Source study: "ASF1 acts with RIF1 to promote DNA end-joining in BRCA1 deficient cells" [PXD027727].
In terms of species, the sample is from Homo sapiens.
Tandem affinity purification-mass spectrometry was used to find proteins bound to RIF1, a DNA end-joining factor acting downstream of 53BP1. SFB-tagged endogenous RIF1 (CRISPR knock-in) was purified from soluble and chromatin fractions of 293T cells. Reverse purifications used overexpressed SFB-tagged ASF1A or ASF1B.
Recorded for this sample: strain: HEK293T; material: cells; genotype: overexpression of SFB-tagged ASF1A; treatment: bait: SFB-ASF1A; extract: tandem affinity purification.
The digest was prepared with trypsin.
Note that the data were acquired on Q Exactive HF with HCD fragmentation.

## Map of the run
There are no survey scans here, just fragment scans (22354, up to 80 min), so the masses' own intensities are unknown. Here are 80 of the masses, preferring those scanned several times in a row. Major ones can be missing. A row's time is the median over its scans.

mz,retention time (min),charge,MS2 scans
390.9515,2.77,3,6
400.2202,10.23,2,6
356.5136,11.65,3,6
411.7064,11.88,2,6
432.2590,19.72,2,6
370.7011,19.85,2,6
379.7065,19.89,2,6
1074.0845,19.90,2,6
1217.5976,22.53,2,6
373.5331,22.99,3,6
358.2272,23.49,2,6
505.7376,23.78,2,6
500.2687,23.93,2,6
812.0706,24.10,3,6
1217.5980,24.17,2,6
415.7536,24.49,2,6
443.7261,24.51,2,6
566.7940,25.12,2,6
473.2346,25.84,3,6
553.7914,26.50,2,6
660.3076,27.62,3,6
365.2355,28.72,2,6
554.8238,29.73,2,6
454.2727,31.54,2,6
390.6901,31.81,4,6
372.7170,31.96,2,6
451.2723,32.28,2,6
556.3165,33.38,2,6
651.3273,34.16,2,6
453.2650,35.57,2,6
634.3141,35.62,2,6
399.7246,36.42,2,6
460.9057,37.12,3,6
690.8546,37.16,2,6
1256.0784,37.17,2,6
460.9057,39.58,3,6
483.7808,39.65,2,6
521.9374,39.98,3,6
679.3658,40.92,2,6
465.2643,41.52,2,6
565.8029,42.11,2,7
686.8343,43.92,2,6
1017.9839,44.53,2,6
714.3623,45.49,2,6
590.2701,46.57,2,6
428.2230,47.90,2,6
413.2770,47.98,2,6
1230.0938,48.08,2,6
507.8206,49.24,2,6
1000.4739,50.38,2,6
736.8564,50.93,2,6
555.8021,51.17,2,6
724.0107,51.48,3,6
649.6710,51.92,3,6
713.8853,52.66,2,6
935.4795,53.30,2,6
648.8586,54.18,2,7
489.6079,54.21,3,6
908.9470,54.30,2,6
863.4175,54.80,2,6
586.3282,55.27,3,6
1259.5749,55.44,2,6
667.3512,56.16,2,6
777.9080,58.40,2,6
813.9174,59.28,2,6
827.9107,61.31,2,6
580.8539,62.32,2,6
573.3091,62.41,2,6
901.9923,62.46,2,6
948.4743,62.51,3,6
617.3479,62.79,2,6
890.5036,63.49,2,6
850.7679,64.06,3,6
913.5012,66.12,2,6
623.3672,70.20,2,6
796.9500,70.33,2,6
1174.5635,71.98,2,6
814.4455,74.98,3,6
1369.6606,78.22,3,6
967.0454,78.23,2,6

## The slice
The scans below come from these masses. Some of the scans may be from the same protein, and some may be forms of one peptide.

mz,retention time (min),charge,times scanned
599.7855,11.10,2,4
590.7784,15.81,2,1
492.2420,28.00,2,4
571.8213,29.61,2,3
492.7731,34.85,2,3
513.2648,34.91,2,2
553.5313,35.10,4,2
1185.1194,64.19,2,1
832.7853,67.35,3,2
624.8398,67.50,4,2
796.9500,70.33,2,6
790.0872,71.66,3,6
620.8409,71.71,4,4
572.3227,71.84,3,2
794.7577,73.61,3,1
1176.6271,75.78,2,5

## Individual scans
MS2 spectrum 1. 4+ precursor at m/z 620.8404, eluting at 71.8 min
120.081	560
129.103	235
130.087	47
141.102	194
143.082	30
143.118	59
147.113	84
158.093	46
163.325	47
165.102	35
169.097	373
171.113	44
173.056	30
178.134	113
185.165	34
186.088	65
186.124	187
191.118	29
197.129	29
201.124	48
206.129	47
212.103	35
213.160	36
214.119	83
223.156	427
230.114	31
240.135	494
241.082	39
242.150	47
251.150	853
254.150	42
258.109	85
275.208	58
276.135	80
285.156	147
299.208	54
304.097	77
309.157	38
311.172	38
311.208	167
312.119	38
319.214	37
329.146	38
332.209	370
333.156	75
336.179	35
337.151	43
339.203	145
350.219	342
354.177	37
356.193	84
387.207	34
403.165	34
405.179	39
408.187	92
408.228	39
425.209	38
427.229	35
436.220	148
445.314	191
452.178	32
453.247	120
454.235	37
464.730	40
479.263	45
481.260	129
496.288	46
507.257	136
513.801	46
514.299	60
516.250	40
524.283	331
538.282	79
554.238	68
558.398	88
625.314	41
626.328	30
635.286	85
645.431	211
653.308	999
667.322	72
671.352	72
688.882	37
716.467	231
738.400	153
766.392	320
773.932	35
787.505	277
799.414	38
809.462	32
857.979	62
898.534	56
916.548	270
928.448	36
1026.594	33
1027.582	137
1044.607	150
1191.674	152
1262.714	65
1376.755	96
Best match: HLVMGDIPAAVNAFQEAASLLGKK - 0.99
Peak identities: 120.08: immonium F; 129.10: y1-H2O; 130.09: y1-NH3; 141.10: int PA-CO; 143.08: int AA; 143.12: int AV-CO; 147.11: y1; 158.09: int NA-CO; 169.10: int PA; 171.11: int AV; 173.06: int GD; 185.17: int LV-CO; 186.09: int NA; 186.12: int GK; 201.12: int SL; 212.10: int AAS-H2O; 213.16: int LV; 214.12: int VN; 223.16: a2; 230.11: int AAS; 240.14: int PAA; 242.15: int AAV; 251.15: b2; 258.11: int QE; 275.21: y2; 276.14: int FQ; 285.16: int AVN; 299.21: int LGK; 304.10: int MGD; 329.15: int QEA; 332.21: b3-H2O; 333.16: int NAF; 339.20: int PAAV; 350.22: b3; 356.19: int AAVN; 403.17: int VMGD; 405.18: int FQE; 445.31: y4; 453.25: int PAAVN; 481.26: b4; 513.80: y10-H2O^2; 524.28: int PAAVNA; 538.28: b5; 558.40: y5; 625.31: a6; 645.43: y6; 653.31: b6; 688.88: y13^2; 716.47: y7; 738.40: a7; 766.39: b7; 773.93: y15^2; 787.51: y8; 857.98: y17^2; 898.53: y9-H2O; 916.55: y9; 1026.59: y10-H2O; 1027.58: y10-NH3; 1044.61: y10; 1191.67: y11; 1262.71: y12; 1376.76: y13

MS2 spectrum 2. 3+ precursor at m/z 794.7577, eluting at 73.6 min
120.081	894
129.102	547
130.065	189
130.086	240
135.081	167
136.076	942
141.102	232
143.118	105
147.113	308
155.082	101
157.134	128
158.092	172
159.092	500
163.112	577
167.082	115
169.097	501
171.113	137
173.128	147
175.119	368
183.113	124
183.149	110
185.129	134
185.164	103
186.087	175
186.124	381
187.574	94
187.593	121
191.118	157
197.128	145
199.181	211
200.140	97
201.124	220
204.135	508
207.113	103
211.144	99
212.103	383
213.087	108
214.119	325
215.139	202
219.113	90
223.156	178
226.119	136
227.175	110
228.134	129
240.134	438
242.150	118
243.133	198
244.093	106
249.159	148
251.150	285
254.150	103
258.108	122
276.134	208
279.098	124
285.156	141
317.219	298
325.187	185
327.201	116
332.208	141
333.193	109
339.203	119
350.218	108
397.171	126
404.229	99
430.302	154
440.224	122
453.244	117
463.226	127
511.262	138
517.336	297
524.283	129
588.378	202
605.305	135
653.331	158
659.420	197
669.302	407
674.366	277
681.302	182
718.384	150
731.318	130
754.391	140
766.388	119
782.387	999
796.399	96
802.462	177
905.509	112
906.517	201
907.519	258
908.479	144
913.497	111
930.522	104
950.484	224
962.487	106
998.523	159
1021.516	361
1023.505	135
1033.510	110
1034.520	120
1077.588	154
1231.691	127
Compared with scan 1, this peptide measures about 98.08 Da lighter. Shared peaks include scan 1's b2, b3 and y1.
Best match: HLVM[+15.9949]GDIPAAVNAFQE[+14.0157]AASLLGK - 0.90
Peak identities: 120.08: immonium F; 129.10: y1-H2O; 130.09: y1-NH3; 147.11: y1; 186.12: y2-H2O; 204.14: y2; 223.16: a2; 240.13: int PAA; 242.15: int AAV; 251.15: b2; 285.16: int AVN; 317.22: y3; 332.21: b3-H2O; 339.20: int PAAV; 350.22: b3; 430.30: y4; 440.22: b8^2; 453.24: int PAAVN; 511.26: b10^2; 517.34: y5; 524.28: int PAAVNA; 588.38: y6; 605.31: b6-CH4SO; 653.33: b13^2; 669.30: b6; 718.38: b7-CH4SO; 754.39: a7; 782.39: b7; 802.46: y8; 913.50: y9-NH3; 930.52: y9; 950.48: b9; 1021.52: b10; 1033.51: b20^2; 1077.59: y10

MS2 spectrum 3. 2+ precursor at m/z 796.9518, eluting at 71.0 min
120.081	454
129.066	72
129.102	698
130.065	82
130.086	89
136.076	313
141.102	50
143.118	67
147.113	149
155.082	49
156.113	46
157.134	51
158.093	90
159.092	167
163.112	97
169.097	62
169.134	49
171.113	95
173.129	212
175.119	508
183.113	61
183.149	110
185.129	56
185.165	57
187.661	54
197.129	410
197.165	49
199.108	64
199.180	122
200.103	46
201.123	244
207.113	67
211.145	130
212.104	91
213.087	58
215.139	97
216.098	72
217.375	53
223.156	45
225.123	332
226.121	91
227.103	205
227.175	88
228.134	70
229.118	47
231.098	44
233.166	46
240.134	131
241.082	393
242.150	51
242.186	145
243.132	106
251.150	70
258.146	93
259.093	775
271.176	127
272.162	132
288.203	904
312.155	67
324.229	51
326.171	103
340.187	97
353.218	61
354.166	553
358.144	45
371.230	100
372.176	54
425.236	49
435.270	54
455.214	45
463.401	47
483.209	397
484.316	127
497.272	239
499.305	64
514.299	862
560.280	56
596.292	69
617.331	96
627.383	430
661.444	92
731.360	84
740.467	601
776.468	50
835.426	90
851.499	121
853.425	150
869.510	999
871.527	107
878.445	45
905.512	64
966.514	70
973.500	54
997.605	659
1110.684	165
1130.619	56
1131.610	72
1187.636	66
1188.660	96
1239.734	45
Best match: E[-18.0106]IEELKELLPEIR - 0.45; else EIE[-18.0106]ELKELLPEIR - 0.25; else EIEE[-18.0106]LKELLPEIR - 0.15
Peak identities (first sequence): 158.09: y1-NH3; 175.12: y1; 183.15: int LP-CO; 197.13: a2; 199.11: int PE-CO; 199.18: int LL-CO; 207.11: b2-H2O; 211.15: int LP; 215.14: int IE-CO; 225.12: b2; 227.10: int PE; 227.18: int LL; 231.10: int EE-CO; 240.13: int KE-H2O; 241.08: int EE-H2O; 242.19: int LK; 243.13: int IE; 258.15: int KE; 259.09: int EE; 271.18: y2-NH3; 288.20: y2; 324.23: int LLP; 326.17: a3; 340.19: int LPE; 353.22: int ELK-H2O; 354.17: b3; 371.23: int ELK; 372.18: int IEE; 455.21: a4; 483.21: b4; 484.32: int LKEL; 497.27: y4-NH3; 499.31: y8^2; 514.30: y4; 596.29: b5; 627.38: y5; 740.47: y6; 835.43: b7-H2O; 851.50: y7-H2O; 853.43: b7; 869.51: y7; 966.51: b8; 997.61: y8; 1110.68: y9; 1239.73: y10

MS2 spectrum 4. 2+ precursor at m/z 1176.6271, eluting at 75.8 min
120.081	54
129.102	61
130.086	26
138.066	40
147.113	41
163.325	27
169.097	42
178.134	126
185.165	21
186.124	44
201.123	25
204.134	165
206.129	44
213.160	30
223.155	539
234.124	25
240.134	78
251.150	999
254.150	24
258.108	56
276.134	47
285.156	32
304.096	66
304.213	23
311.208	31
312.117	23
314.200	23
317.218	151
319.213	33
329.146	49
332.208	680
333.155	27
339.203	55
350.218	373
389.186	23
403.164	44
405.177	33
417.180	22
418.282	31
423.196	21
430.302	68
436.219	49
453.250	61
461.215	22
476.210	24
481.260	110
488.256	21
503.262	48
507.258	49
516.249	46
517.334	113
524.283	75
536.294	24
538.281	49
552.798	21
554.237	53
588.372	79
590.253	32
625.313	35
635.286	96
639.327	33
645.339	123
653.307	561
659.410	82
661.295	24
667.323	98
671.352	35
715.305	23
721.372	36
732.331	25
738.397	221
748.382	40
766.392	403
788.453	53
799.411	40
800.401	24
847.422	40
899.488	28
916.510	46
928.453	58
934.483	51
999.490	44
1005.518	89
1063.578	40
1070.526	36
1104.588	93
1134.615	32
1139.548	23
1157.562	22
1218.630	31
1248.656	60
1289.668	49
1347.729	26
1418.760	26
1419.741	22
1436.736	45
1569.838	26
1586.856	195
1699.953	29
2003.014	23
Compared with scan 1, the neutral mass is about 128.09 Da lighter. The peaks in common include that scan's b2, b3, b4, b5, b6, b7 and y1. Shifted by that mass: that scan's y4 to 317.22 (y3 here), y5 to 430.30 (y4 here), y6 to 517.33 (y5 here), y7 to 588.37 (y6 here), y8 to 659.41 (y7 here).
Best match: HLVMGDIPAAVNAFQEAASLLGK - 0.99
Peak identities: 120.08: immonium F; 129.10: y1-H2O; 130.09: y1-NH3; 147.11: y1; 169.10: int PA; 185.17: int LV-CO; 186.12: y2-H2O; 201.12: int SL; 204.13: y2; 213.16: int LV; 223.16: a2; 240.13: int PAA; 251.15: b2; 258.11: int QE; 276.13: int FQ; 285.16: int AVN; 304.10: int MGD; 317.22: y3; 329.15: int QEA; 332.21: b3-H2O; 333.16: int NAF; 339.20: int PAAV; 350.22: b3; 403.16: int VMGD; 405.18: int FQE; 417.18: int MGDI; 430.30: y4; 461.22: int NAFQ; 481.26: b4; 517.33: y5; 524.28: int PAAVNA; 538.28: b5; 552.80: b11^2; 588.37: y6; 625.31: a6; 645.34: b13^2; 653.31: b6; 659.41: y7; 738.40: a7; 748.38: b7-H2O; 766.39: b7; 788.45: y8; 847.42: b16^2; 899.49: y9-NH3; 916.51: y9; 934.48: b9; 1005.52: b10; 1063.58: y10; 1104.59: b11; 1134.62: y11; 1218.63: b12; 1248.66: y12; 1289.67: b13; 1347.73: y13; 1418.76: y14; 1436.74: b14; 1569.84: y16-NH3; 1586.86: y16; 1699.95: y17; 2003.01: y20

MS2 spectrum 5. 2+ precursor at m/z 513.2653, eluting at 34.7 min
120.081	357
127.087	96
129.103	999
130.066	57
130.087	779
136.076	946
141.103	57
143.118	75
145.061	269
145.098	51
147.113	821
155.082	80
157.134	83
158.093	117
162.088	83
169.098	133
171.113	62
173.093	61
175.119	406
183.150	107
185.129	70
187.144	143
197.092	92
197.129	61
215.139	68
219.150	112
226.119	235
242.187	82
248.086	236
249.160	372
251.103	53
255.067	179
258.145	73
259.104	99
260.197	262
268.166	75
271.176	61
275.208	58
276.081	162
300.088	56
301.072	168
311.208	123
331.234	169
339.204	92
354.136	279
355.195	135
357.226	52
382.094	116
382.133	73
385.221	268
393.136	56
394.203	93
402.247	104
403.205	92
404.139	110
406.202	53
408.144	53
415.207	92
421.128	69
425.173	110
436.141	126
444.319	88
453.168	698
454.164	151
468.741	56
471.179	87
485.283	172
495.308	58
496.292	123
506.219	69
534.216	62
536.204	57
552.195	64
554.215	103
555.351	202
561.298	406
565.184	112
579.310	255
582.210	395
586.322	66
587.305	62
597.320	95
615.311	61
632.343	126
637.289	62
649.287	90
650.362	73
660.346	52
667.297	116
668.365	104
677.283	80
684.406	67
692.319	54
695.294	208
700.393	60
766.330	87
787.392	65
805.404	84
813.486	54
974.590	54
Best match: SGNVAELALK with an aluminium ion in place of three protons (+23.958 Da); the site is not settled - 0.90
Peak identities: 129.10: y1-H2O; 130.09: y1-NH3; 145.06: b2; 147.11: y1; 242.19: y2-H2O; 259.10: b3; 260.20: y2; 331.23: y3; 444.32: y4; 554.22: a6; 565.18: b6-NH3; 579.31: y5-H2O; 582.21: b6; 597.32: y5; 667.30: a7; 677.28: b7-H2O; 695.29: b7; 766.33: b8

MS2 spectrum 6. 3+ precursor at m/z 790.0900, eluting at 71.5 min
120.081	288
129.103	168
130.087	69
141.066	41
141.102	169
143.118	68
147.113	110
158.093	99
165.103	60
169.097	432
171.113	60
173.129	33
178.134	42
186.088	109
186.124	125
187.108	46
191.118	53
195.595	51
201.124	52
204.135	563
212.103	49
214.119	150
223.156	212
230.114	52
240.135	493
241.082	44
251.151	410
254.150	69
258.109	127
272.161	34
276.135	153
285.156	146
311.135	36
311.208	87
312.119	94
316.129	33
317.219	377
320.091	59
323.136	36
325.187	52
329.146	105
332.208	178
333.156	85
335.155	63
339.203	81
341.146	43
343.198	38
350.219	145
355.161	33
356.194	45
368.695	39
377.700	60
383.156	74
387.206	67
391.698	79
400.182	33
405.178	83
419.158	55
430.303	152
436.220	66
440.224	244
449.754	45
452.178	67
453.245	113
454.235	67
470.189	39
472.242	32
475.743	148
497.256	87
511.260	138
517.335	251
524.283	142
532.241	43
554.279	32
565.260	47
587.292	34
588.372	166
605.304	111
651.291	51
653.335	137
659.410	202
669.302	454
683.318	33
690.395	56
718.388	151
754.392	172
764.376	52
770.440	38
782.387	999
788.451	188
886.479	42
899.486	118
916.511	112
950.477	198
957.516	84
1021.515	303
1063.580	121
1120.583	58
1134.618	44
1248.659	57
Compared with scan 2, the neutral mass is about 14.00 Da lighter. Recurring here: scan 2's b10^2, b13^2, y1, y2, y3, y4, y5 and y6. Moved by the same mass: that scan's y8 to 788.45, y9 to 916.51, y10 to 1063.58.
Best match: HLVM[+15.9949]GDIPAAVNAFQEAASLLGK - 0.90
Peak identities: 120.08: immonium F; 129.10: y1-H2O; 130.09: y1-NH3; 141.10: int PA-CO; 143.12: int AV-CO; 147.11: y1; 158.09: int NA-CO; 169.10: int PA; 171.11: int AV; 173.13: int SL-CO; 186.09: int NA; 186.12: y2-H2O; 187.11: y2-NH3; 201.12: int SL; 204.14: y2; 212.10: int AAS-H2O; 214.12: int VN; 223.16: a2; 230.11: int AAS; 240.14: int PAA; 251.15: b2; 254.15: int ASL-H2O; 258.11: int QE; 272.16: int ASL; 276.14: int FQ; 285.16: int AVN; 311.14: int QEA-H2O; 317.22: y3; 320.09: int M[+15.9949]GD; 329.15: int QEA; 332.21: b3-H2O; 333.16: int NAF; 335.16: b6^2; 339.20: int PAAV; 343.20: int AASL; 350.22: b3; 356.19: int AAVN; 391.70: b7^2; 400.18: int QEAA; 405.18: int FQE; 419.16: int VM[+15.9949]GD; 430.30: y4; 440.22: b8^2; 449.75: y9-H2O^2; 453.25: int PAAVN; 475.74: b9^2; 497.26: b4; 511.26: b10^2; 517.34: y5; 524.28: int PAAVNA; 554.28: b5; 588.37: y6; 605.30: b6-CH4SO; 651.29: b6-H2O; 653.34: b13^2; 659.41: y7; 669.30: b6; 718.39: b7-CH4SO; 754.39: a7; 764.38: b7-H2O; 770.44: y8-H2O; 782.39: b7; 788.45: y8; 886.48: b9-CH4SO; 899.49: y9-NH3; 916.51: y9; 950.48: b9; 957.52: b10-CH4SO; 1021.52: b10; 1063.58: y10; 1120.58: b11; 1134.62: y11; 1248.66: y12

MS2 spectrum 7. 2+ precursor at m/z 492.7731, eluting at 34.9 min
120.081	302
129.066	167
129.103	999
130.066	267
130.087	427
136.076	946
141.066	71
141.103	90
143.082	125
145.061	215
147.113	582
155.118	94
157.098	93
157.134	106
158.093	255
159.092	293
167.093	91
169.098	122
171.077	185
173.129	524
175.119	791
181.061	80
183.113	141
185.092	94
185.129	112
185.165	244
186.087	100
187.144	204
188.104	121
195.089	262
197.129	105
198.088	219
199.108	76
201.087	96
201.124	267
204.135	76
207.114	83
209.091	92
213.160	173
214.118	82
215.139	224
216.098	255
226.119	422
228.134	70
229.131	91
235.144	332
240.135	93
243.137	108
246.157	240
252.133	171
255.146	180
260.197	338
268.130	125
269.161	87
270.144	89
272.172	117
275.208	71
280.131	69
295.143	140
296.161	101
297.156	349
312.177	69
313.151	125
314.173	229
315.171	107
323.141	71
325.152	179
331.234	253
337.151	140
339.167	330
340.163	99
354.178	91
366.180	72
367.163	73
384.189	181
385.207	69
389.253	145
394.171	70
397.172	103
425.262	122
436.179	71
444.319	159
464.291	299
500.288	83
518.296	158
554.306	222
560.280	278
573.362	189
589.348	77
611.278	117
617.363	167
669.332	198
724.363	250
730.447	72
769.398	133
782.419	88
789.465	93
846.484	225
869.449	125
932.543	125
Best match: SGN[-17.0265]VAELALK - 0.35
Peak identities: 129.10: y1-H2O; 130.09: y1-NH3; 145.06: b2; 147.11: y1; 260.20: y2; 331.23: y3; 394.17: b5-H2O; 444.32: y4; 573.36: y5

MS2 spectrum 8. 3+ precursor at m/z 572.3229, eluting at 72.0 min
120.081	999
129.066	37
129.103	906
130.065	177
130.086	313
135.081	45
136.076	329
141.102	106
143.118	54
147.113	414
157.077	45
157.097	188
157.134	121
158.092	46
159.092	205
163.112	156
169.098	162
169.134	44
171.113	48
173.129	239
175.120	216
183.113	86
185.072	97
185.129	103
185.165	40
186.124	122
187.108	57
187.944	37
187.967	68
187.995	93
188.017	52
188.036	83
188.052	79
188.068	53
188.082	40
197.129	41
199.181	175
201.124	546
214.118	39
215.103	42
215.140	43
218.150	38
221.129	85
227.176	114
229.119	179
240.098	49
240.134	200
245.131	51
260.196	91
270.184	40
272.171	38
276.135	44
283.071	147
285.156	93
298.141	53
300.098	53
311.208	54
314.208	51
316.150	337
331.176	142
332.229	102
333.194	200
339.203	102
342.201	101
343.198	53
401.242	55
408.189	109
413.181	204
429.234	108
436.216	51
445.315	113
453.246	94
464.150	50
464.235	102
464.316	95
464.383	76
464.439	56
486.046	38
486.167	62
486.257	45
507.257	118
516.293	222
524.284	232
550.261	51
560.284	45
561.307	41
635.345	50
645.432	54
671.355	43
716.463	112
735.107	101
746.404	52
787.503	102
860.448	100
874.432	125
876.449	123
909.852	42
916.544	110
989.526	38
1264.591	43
Compared with scan 1, the neutral mass is about 765.39 Da lighter. The peaks in common include scan 1's y1, y4, y6, y7, y8 and y9.
Best match: PAAVNAFQEAASLLGKK - 0.99
Peak identities: 120.08: immonium F; 129.10: y1-H2O; 130.09: y1-NH3; 141.10: a2; 147.11: y1; 169.10: b2; 240.13: b3; 285.16: int AVN; 311.21: a4; 314.21: int SLL; 332.23: y3; 339.20: b4; 343.20: int AASL; 436.22: b5-NH3; 445.32: y4; 453.25: b5; 507.26: b6-NH3; 516.29: y15^3; 524.28: b6; 645.43: y6; 671.36: b7; 716.46: y7; 787.50: y8; 916.54: y9

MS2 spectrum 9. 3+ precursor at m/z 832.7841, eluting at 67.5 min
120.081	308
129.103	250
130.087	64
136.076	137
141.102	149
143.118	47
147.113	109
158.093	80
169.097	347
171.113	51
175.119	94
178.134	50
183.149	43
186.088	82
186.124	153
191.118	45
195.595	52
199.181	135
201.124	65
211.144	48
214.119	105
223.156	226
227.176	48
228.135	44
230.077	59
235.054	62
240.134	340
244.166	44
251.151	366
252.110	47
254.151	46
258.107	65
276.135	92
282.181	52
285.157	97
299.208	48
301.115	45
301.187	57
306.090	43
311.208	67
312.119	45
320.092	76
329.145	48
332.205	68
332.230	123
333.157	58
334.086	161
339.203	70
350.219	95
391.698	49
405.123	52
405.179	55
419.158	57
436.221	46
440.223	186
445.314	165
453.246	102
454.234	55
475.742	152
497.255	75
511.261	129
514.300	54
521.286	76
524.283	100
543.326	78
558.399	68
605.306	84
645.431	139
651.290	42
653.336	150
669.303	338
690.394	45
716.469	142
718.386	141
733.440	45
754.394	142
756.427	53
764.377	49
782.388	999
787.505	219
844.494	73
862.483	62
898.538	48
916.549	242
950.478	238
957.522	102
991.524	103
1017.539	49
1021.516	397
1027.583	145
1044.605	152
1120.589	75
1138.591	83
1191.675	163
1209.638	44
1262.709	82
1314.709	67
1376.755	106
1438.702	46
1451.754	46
Relative to scan 1, the neutral mass is about 16.00 Da heavier. Recurring here: scan 1's y6, y7, y8, y9, y10, y11, y12 and y13. Shifted by that mass: scan 1's b4 to 497.26, b6 to 669.30, b7 to 782.39.
Best match: HLVM[+15.9949]GDIPAAVNAFQEAASLLGKK - 0.99
Peak identities: 120.08: immonium F; 129.10: y1-H2O; 130.09: y1-NH3; 141.10: int PA-CO; 143.12: int AV-CO; 147.11: y1; 158.09: int NA-CO; 169.10: int PA; 171.11: int AV; 183.15: int IP-CO; 186.09: int NA; 186.12: int GK; 199.18: int LL-CO; 201.12: int SL; 211.14: int IP; 214.12: int VN; 223.16: a2; 227.18: int LL; 240.13: int PAA; 251.15: b2; 258.11: int QE; 276.14: int FQ; 282.18: int IPA; 285.16: int AVN; 299.21: int LGK; 320.09: int M[+15.9949]GD; 329.15: int QEA; 332.21: b3-H2O; 332.23: y3; 333.16: int NAF; 339.20: int PAAV; 350.22: b3; 391.70: b7^2; 405.18: int FQE; 419.16: int VM[+15.9949]GD; 440.22: b8^2; 445.31: y4; 453.25: int PAAVN; 475.74: b9^2; 497.26: b4; 511.26: b10^2; 524.28: int PAAVNA; 558.40: y5; 605.31: b6-CH4SO; 645.43: y6; 651.29: b6-H2O; 653.34: b13^2; 669.30: b6; 716.47: y7; 718.39: b7-CH4SO; 754.39: a7; 764.38: b7-H2O; 782.39: b7; 787.51: y8; 898.54: y9-H2O; 916.55: y9; 950.48: b9; 957.52: b10-CH4SO; 1021.52: b10; 1027.58: y10-NH3; 1044.61: y10; 1120.59: b11; 1191.68: y11; 1262.71: y12; 1376.76: y13

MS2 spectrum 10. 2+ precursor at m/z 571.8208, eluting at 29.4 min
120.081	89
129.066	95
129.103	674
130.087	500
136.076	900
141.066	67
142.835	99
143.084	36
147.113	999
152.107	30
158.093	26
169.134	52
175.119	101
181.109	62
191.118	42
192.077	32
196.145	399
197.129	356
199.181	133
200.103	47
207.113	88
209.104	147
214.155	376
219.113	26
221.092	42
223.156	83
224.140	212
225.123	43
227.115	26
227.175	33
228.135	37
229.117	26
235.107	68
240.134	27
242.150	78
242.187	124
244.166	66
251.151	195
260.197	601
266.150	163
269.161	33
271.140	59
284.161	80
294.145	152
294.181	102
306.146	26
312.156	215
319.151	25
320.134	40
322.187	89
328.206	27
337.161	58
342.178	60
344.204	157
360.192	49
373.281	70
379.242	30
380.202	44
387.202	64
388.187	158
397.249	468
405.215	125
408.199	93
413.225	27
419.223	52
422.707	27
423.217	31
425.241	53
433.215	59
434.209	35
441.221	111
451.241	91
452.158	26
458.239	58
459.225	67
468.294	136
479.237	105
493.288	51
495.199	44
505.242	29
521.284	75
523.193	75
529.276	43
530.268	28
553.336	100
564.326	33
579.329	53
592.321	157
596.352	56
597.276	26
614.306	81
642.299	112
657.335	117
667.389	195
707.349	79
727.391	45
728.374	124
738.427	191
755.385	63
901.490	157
Best match: QLYAAQAHLK - 0.99
Peak identities: 129.10: y1-H2O; 130.09: y1-NH3; 136.08: immonium Y; 147.11: y1; 181.11: int AH-CO; 200.10: int AQ; 207.11: int YA-CO; 209.10: int AH; 214.16: a2; 223.16: int HL-CO; 224.14: b2-H2O; 225.12: b2-NH3; 235.11: int YA; 242.15: b2; 242.19: y2-H2O; 251.15: int HL; 260.20: y2; 271.14: int AAQ; 306.15: int YAA; 322.19: int AHL; 337.16: int QAH; 342.18: int AAQA; 387.20: b3-H2O; 388.19: b3-NH3; 405.22: b3; 408.20: int AQAH; 458.24: b4-H2O; 459.23: b4-NH3; 468.29: y4; 529.28: b5-H2O; 579.33: y5-NH3; 596.35: y5; 657.34: b6-H2O; 667.39: y6; 728.37: b7-H2O; 738.43: y7; 901.49: y8

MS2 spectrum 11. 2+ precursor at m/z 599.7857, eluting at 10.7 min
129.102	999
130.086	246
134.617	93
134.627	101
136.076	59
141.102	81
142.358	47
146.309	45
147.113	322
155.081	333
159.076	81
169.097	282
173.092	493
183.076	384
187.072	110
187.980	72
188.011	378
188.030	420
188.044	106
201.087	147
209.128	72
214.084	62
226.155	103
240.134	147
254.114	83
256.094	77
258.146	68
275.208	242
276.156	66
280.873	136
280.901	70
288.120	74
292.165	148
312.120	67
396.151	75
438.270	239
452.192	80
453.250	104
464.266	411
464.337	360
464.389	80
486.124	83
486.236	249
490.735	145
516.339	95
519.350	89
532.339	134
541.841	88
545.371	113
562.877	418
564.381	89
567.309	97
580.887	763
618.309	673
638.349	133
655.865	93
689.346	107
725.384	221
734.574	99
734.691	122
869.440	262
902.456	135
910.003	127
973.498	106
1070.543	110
Best match: EAEGSSAEYKK - 0.99
Peak identities: 129.10: y1-H2O; 130.09: y1-NH3; 136.08: immonium Y; 147.11: y1; 173.09: a2; 183.08: b2-H2O; 201.09: b2; 275.21: y2; 288.12: int SAE; 312.12: b3-H2O; 438.27: y3; 490.74: y9-H2O^2; 567.31: y4; 638.35: y5; 725.38: y6; 869.44: y8

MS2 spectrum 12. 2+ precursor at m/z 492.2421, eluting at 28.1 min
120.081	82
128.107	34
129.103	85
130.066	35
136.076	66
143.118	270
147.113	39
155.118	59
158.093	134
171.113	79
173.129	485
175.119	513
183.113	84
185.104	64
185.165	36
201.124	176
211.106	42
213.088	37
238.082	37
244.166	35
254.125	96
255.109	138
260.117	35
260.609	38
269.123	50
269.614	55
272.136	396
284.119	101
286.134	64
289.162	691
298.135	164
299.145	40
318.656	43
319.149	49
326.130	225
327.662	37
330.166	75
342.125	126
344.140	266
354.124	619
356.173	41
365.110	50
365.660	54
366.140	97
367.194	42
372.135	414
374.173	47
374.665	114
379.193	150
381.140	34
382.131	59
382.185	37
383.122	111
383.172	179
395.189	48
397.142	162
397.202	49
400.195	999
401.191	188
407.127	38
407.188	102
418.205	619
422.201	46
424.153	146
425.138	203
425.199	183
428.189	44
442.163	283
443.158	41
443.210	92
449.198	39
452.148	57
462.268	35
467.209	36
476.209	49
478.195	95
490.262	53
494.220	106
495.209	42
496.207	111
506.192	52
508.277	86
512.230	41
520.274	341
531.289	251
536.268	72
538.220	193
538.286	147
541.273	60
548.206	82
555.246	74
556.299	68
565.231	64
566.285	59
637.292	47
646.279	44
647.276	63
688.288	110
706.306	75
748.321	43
Best match: SIEVIENR + an aluminium ion in place of three protons (+23.958 Da) (site open) - 0.90
Peak identities: 158.09: y1-NH3; 173.13: a2; 175.12: y1; 183.11: b2-H2O; 201.12: b2; 272.14: y2-NH3; 289.16: y2; 326.13: a3; 354.12: b3; 400.20: y3-H2O; 418.21: y3; 531.29: y4

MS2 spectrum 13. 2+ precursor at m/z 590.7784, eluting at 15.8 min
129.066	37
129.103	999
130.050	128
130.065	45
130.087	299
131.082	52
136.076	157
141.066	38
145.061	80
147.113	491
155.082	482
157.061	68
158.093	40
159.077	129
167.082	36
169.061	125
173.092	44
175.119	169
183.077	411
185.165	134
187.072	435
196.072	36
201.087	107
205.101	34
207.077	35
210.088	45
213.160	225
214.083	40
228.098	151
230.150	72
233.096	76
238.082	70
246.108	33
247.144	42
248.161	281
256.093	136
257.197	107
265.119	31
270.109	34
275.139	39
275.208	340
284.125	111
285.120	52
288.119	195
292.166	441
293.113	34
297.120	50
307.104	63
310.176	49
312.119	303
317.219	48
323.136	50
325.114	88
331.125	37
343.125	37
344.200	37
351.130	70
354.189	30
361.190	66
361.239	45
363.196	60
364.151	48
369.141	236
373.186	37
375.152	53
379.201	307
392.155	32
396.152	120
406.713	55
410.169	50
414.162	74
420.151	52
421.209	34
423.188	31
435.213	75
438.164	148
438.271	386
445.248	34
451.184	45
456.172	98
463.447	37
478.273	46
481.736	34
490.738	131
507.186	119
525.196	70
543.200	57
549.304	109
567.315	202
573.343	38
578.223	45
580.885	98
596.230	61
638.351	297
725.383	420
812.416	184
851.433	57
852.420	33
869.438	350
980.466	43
Compared with scan 11, the neutral mass is about 18.01 Da lighter. Shared peaks include scan 11's b2, y1, y2, y3, y4, y5, y6 and y8.
Best match: EAE[-18.0106]GSSAEYKK - 0.90
Peak identities: 129.10: y1-H2O; 130.09: y1-NH3; 131.08: int SA-CO; 136.08: immonium Y; 141.07: int E[-18.0106]G-CO; 145.06: int GS; 147.11: y1; 159.08: int SA; 169.06: int E[-18.0106]G; 173.09: a2; 183.08: b2-H2O; 201.09: b2; 228.10: int SSA-H2O; 238.08: int E[-18.0106]GS-H2O; 246.11: int SSA; 256.09: int E[-18.0106]GS; 257.20: y2-H2O; 265.12: int EY-CO; 270.11: int SAE-H2O; 275.21: y2; 284.13: a3; 288.12: int SAE; 292.17: int YK; 293.11: int EY; 312.12: b3; 343.13: int E[-18.0106]GSS; 351.13: b4-H2O; 354.19: y6-H2O^2; 363.20: y6^2; 364.15: int AEY; 369.14: b4; 375.15: int SSAE; 406.71: y7^2; 421.21: int EYK; 438.16: b5-H2O; 438.27: y3; 451.18: int SAEY; 456.17: b5; 481.74: y9-H2O^2; 490.74: y9^2; 525.20: b6-H2O; 543.20: b6; 549.30: y4-H2O; 567.32: y4; 596.23: b7-H2O; 638.35: y5; 725.38: y6; 812.42: y7; 851.43: y8-H2O; 869.44: y8; 980.47: y9

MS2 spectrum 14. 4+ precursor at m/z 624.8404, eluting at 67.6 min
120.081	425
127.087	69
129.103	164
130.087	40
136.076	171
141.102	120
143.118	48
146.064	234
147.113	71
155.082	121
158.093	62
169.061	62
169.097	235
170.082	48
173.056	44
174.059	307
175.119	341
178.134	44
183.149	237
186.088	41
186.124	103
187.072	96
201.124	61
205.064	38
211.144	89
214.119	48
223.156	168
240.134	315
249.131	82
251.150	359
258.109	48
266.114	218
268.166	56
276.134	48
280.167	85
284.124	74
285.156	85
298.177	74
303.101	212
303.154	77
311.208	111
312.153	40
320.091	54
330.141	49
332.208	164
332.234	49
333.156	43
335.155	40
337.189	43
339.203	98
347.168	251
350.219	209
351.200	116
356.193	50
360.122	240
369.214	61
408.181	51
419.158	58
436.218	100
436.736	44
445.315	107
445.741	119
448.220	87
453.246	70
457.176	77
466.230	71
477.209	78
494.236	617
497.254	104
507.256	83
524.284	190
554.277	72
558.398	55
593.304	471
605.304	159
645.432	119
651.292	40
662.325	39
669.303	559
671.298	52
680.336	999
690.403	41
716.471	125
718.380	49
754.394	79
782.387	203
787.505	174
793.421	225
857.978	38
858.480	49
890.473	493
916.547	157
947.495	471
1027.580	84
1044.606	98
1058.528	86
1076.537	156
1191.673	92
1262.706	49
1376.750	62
Same neutral mass as scan 9, in a different charge state and at about the same time. Shared peaks include scan 9's y6, y7, y8, y9, y10, y11, y12 and y13.
Best match: HLVM[+15.9949]GDIPAAVNAFQEAASLLGKK - 0.99
Peak identities: 120.08: immonium F; 129.10: y1-H2O; 130.09: y1-NH3; 147.11: y1; 223.16: a2; 240.13: int PAA; 249.13: b4^2; 251.15: b2; 285.16: int AVN; 320.09: int M[+15.9949]GD; 332.21: b3-H2O; 332.23: y3; 333.16: int NAF; 335.16: b6^2; 339.20: int PAAV; 350.22: b3; 356.19: int AAVN; 419.16: int VM[+15.9949]GD; 445.32: y4; 453.25: int PAAVN; 497.25: b4; 524.28: int PAAVNA; 554.28: b5; 558.40: y5; 605.30: b6-CH4SO; 645.43: y6; 651.29: b6-H2O; 669.30: b6; 716.47: y7; 754.39: a7; 782.39: b7; 787.51: y8; 857.98: y17^2; 858.48: y17^2+i; 916.55: y9; 1027.58: y10-NH3; 1044.61: y10; 1191.67: y11; 1262.71: y12; 1376.75: y13

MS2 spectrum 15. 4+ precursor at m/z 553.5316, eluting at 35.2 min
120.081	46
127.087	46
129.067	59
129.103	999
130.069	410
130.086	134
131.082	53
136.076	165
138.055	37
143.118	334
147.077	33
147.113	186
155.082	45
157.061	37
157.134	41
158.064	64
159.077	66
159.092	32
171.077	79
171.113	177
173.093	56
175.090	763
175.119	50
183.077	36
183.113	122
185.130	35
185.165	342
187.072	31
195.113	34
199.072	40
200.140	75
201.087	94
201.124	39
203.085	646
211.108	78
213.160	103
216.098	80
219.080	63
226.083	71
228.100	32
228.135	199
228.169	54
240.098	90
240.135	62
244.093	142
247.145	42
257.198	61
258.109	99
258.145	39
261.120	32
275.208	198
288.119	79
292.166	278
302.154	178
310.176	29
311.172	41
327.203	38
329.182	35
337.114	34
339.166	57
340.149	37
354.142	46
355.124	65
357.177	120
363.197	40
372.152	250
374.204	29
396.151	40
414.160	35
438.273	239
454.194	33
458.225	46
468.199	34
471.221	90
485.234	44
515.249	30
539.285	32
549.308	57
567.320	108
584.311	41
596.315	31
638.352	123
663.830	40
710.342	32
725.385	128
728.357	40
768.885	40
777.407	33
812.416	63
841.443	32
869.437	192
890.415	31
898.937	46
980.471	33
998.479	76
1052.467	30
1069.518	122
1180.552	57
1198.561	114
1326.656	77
Relative to scan 11, the neutral mass is about 1012.54 Da heavier. The peaks in common include that scan's y1, y2, y3, y4, y5, y6 and y8.
Best match: MAVLNEQVKEAEGSSAEYKK - 0.99
Peak identities: 129.10: y1-H2O; 130.09: y1-NH3; 136.08: immonium Y; 147.11: y1; 175.09: a2; 203.09: b2; 240.10: int AEG-H2O; 257.20: y2-H2O; 258.11: int AEG; 275.21: y2; 288.12: int SAE; 302.15: b3; 311.17: int KEA-H2O; 327.20: int VLN; 329.18: int KEA; 354.14: int NEQ-H2O; 357.18: y10^3; 363.20: y6^2; 372.15: int NEQ; 438.27: y3; 458.23: int KEAE; 471.22: int NEQV; 485.23: int LNEQ; 549.31: y4-H2O; 567.32: y4; 638.35: y5; 663.83: y12^2; 725.39: y6; 768.89: y14-NH3^2; 812.42: y7; 869.44: y8; 898.94: y16^2; 980.47: y9-H2O; 998.48: y9; 1069.52: y10; 1180.55: y11-H2O; 1198.56: y11; 1326.66: y12

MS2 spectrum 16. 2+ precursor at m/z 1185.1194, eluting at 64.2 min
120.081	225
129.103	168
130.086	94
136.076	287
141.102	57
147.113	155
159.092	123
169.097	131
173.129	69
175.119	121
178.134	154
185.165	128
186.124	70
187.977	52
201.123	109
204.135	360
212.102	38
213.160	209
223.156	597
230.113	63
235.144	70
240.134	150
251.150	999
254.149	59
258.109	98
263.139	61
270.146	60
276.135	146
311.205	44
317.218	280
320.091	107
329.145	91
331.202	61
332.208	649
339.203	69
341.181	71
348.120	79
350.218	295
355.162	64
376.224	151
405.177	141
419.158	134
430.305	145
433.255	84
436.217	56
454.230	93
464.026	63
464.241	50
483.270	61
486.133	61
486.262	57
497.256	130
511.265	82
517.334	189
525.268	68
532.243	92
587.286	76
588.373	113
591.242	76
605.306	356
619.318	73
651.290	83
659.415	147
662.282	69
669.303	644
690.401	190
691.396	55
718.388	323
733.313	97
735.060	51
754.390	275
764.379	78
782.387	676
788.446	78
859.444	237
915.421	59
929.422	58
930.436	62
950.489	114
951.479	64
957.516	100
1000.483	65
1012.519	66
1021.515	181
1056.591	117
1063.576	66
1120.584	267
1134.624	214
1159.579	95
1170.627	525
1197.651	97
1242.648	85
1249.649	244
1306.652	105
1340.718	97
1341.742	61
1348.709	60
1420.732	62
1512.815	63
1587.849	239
Compared with scan 6, this peptide measures about 0.98 Da heavier. Recurring here: that scan's y3, y4, y5, y6, y7, y8, y10 and y11. Shifted by that mass: scan 6's y12 to 1249.65.
Best match: HLVM[+15.9949]GDIPAAVN[+0.9840]AFQEAASLLGK - 0.99
Peak identities: 120.08: immonium F; 129.10: y1-H2O; 130.09: y1-NH3; 141.10: int PA-CO; 147.11: y1; 169.10: int PA; 173.13: int SL-CO; 185.17: int LV-CO; 186.12: y2-H2O; 201.12: int SL; 204.14: y2; 212.10: int AAS-H2O; 213.16: int LV; 223.16: a2; 230.11: int AAS; 240.13: int PAA; 251.15: b2; 258.11: int QE; 276.14: int FQ; 317.22: y3; 320.09: int M[+15.9949]GD; 329.15: int QEA; 332.21: b3-H2O; 339.20: int PAAV; 350.22: b3; 405.18: int FQE; 419.16: int VM[+15.9949]GD; 430.31: y4; 433.26: b4-CH4SO; 454.23: int PAAVN[+0.9840]; 497.26: b4; 517.33: y5; 525.27: int PAAVN[+0.9840]A; 588.37: y6; 605.31: b6-CH4SO; 651.29: b6-H2O; 659.42: y7; 669.30: b6; 718.39: b7-CH4SO; 754.39: a7; 764.38: b7-H2O; 782.39: b7; 788.45: y8; 950.49: b9; 957.52: b10-CH4SO; 1021.52: b10; 1056.59: b11-CH4SO; 1063.58: y10; 1120.58: b11; 1134.62: y11; 1242.65: b13-CH4SO; 1249.65: y12; 1306.65: b13; 1348.71: y13; 1587.85: y16

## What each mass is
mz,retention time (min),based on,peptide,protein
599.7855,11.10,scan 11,EAEGSSAEYKK,NASP
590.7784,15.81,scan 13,EAE[-18.0106]GSSAEYKK,NASP
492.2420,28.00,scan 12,SIEVIENR with an aluminium ion in place of three protons (+23.958 Da) (unlocalised),NASP
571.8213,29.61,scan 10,QLYAAQAHLK,NASP
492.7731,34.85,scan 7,SGN[-17.0265]VAELALK (only a guess),"NASP, if the peptide is right"
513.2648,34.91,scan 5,"SGNVAELALK and an aluminium ion in place of three protons (+23.958 Da), position not fixed by the fragments",NASP
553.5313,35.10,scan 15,MAVLNEQVKEAEGSSAEYKK,NASP
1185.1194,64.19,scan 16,HLVM[+15.9949]GDIPAAVN[+0.9840]AFQEAASLLGK,NASP
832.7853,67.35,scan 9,HLVM[+15.9949]GDIPAAVNAFQEAASLLGKK,NASP
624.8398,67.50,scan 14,HLVM[+15.9949]GDIPAAVNAFQEAASLLGKK,NASP
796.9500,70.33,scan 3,E[-18.0106]IEELKELLPEIR (site uncertain),NASP
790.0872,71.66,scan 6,HLVM[+15.9949]GDIPAAVNAFQEAASLLGK,NASP
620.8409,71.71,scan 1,HLVMGDIPAAVNAFQEAASLLGKK,NASP
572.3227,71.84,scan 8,PAAVNAFQEAASLLGKK,NASP
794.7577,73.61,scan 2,HLVM[+15.9949]GDIPAAVNAFQE[+14.0157]AASLLGK,NASP
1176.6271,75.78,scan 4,HLVMGDIPAAVNAFQEAASLLGK,NASP

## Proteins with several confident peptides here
- Scans 1, 2, 3, 4, 5, 6, 8, 9, 10, 11, 12, 13, 14, 15 and 16: 9 peptides of Nuclear autoantigenic sperm protein (NASP, P49321). These scans cover residues 53-76, 538-547, 610-650 and 662-671 of its 788 residues. Scan 7 may belong here too.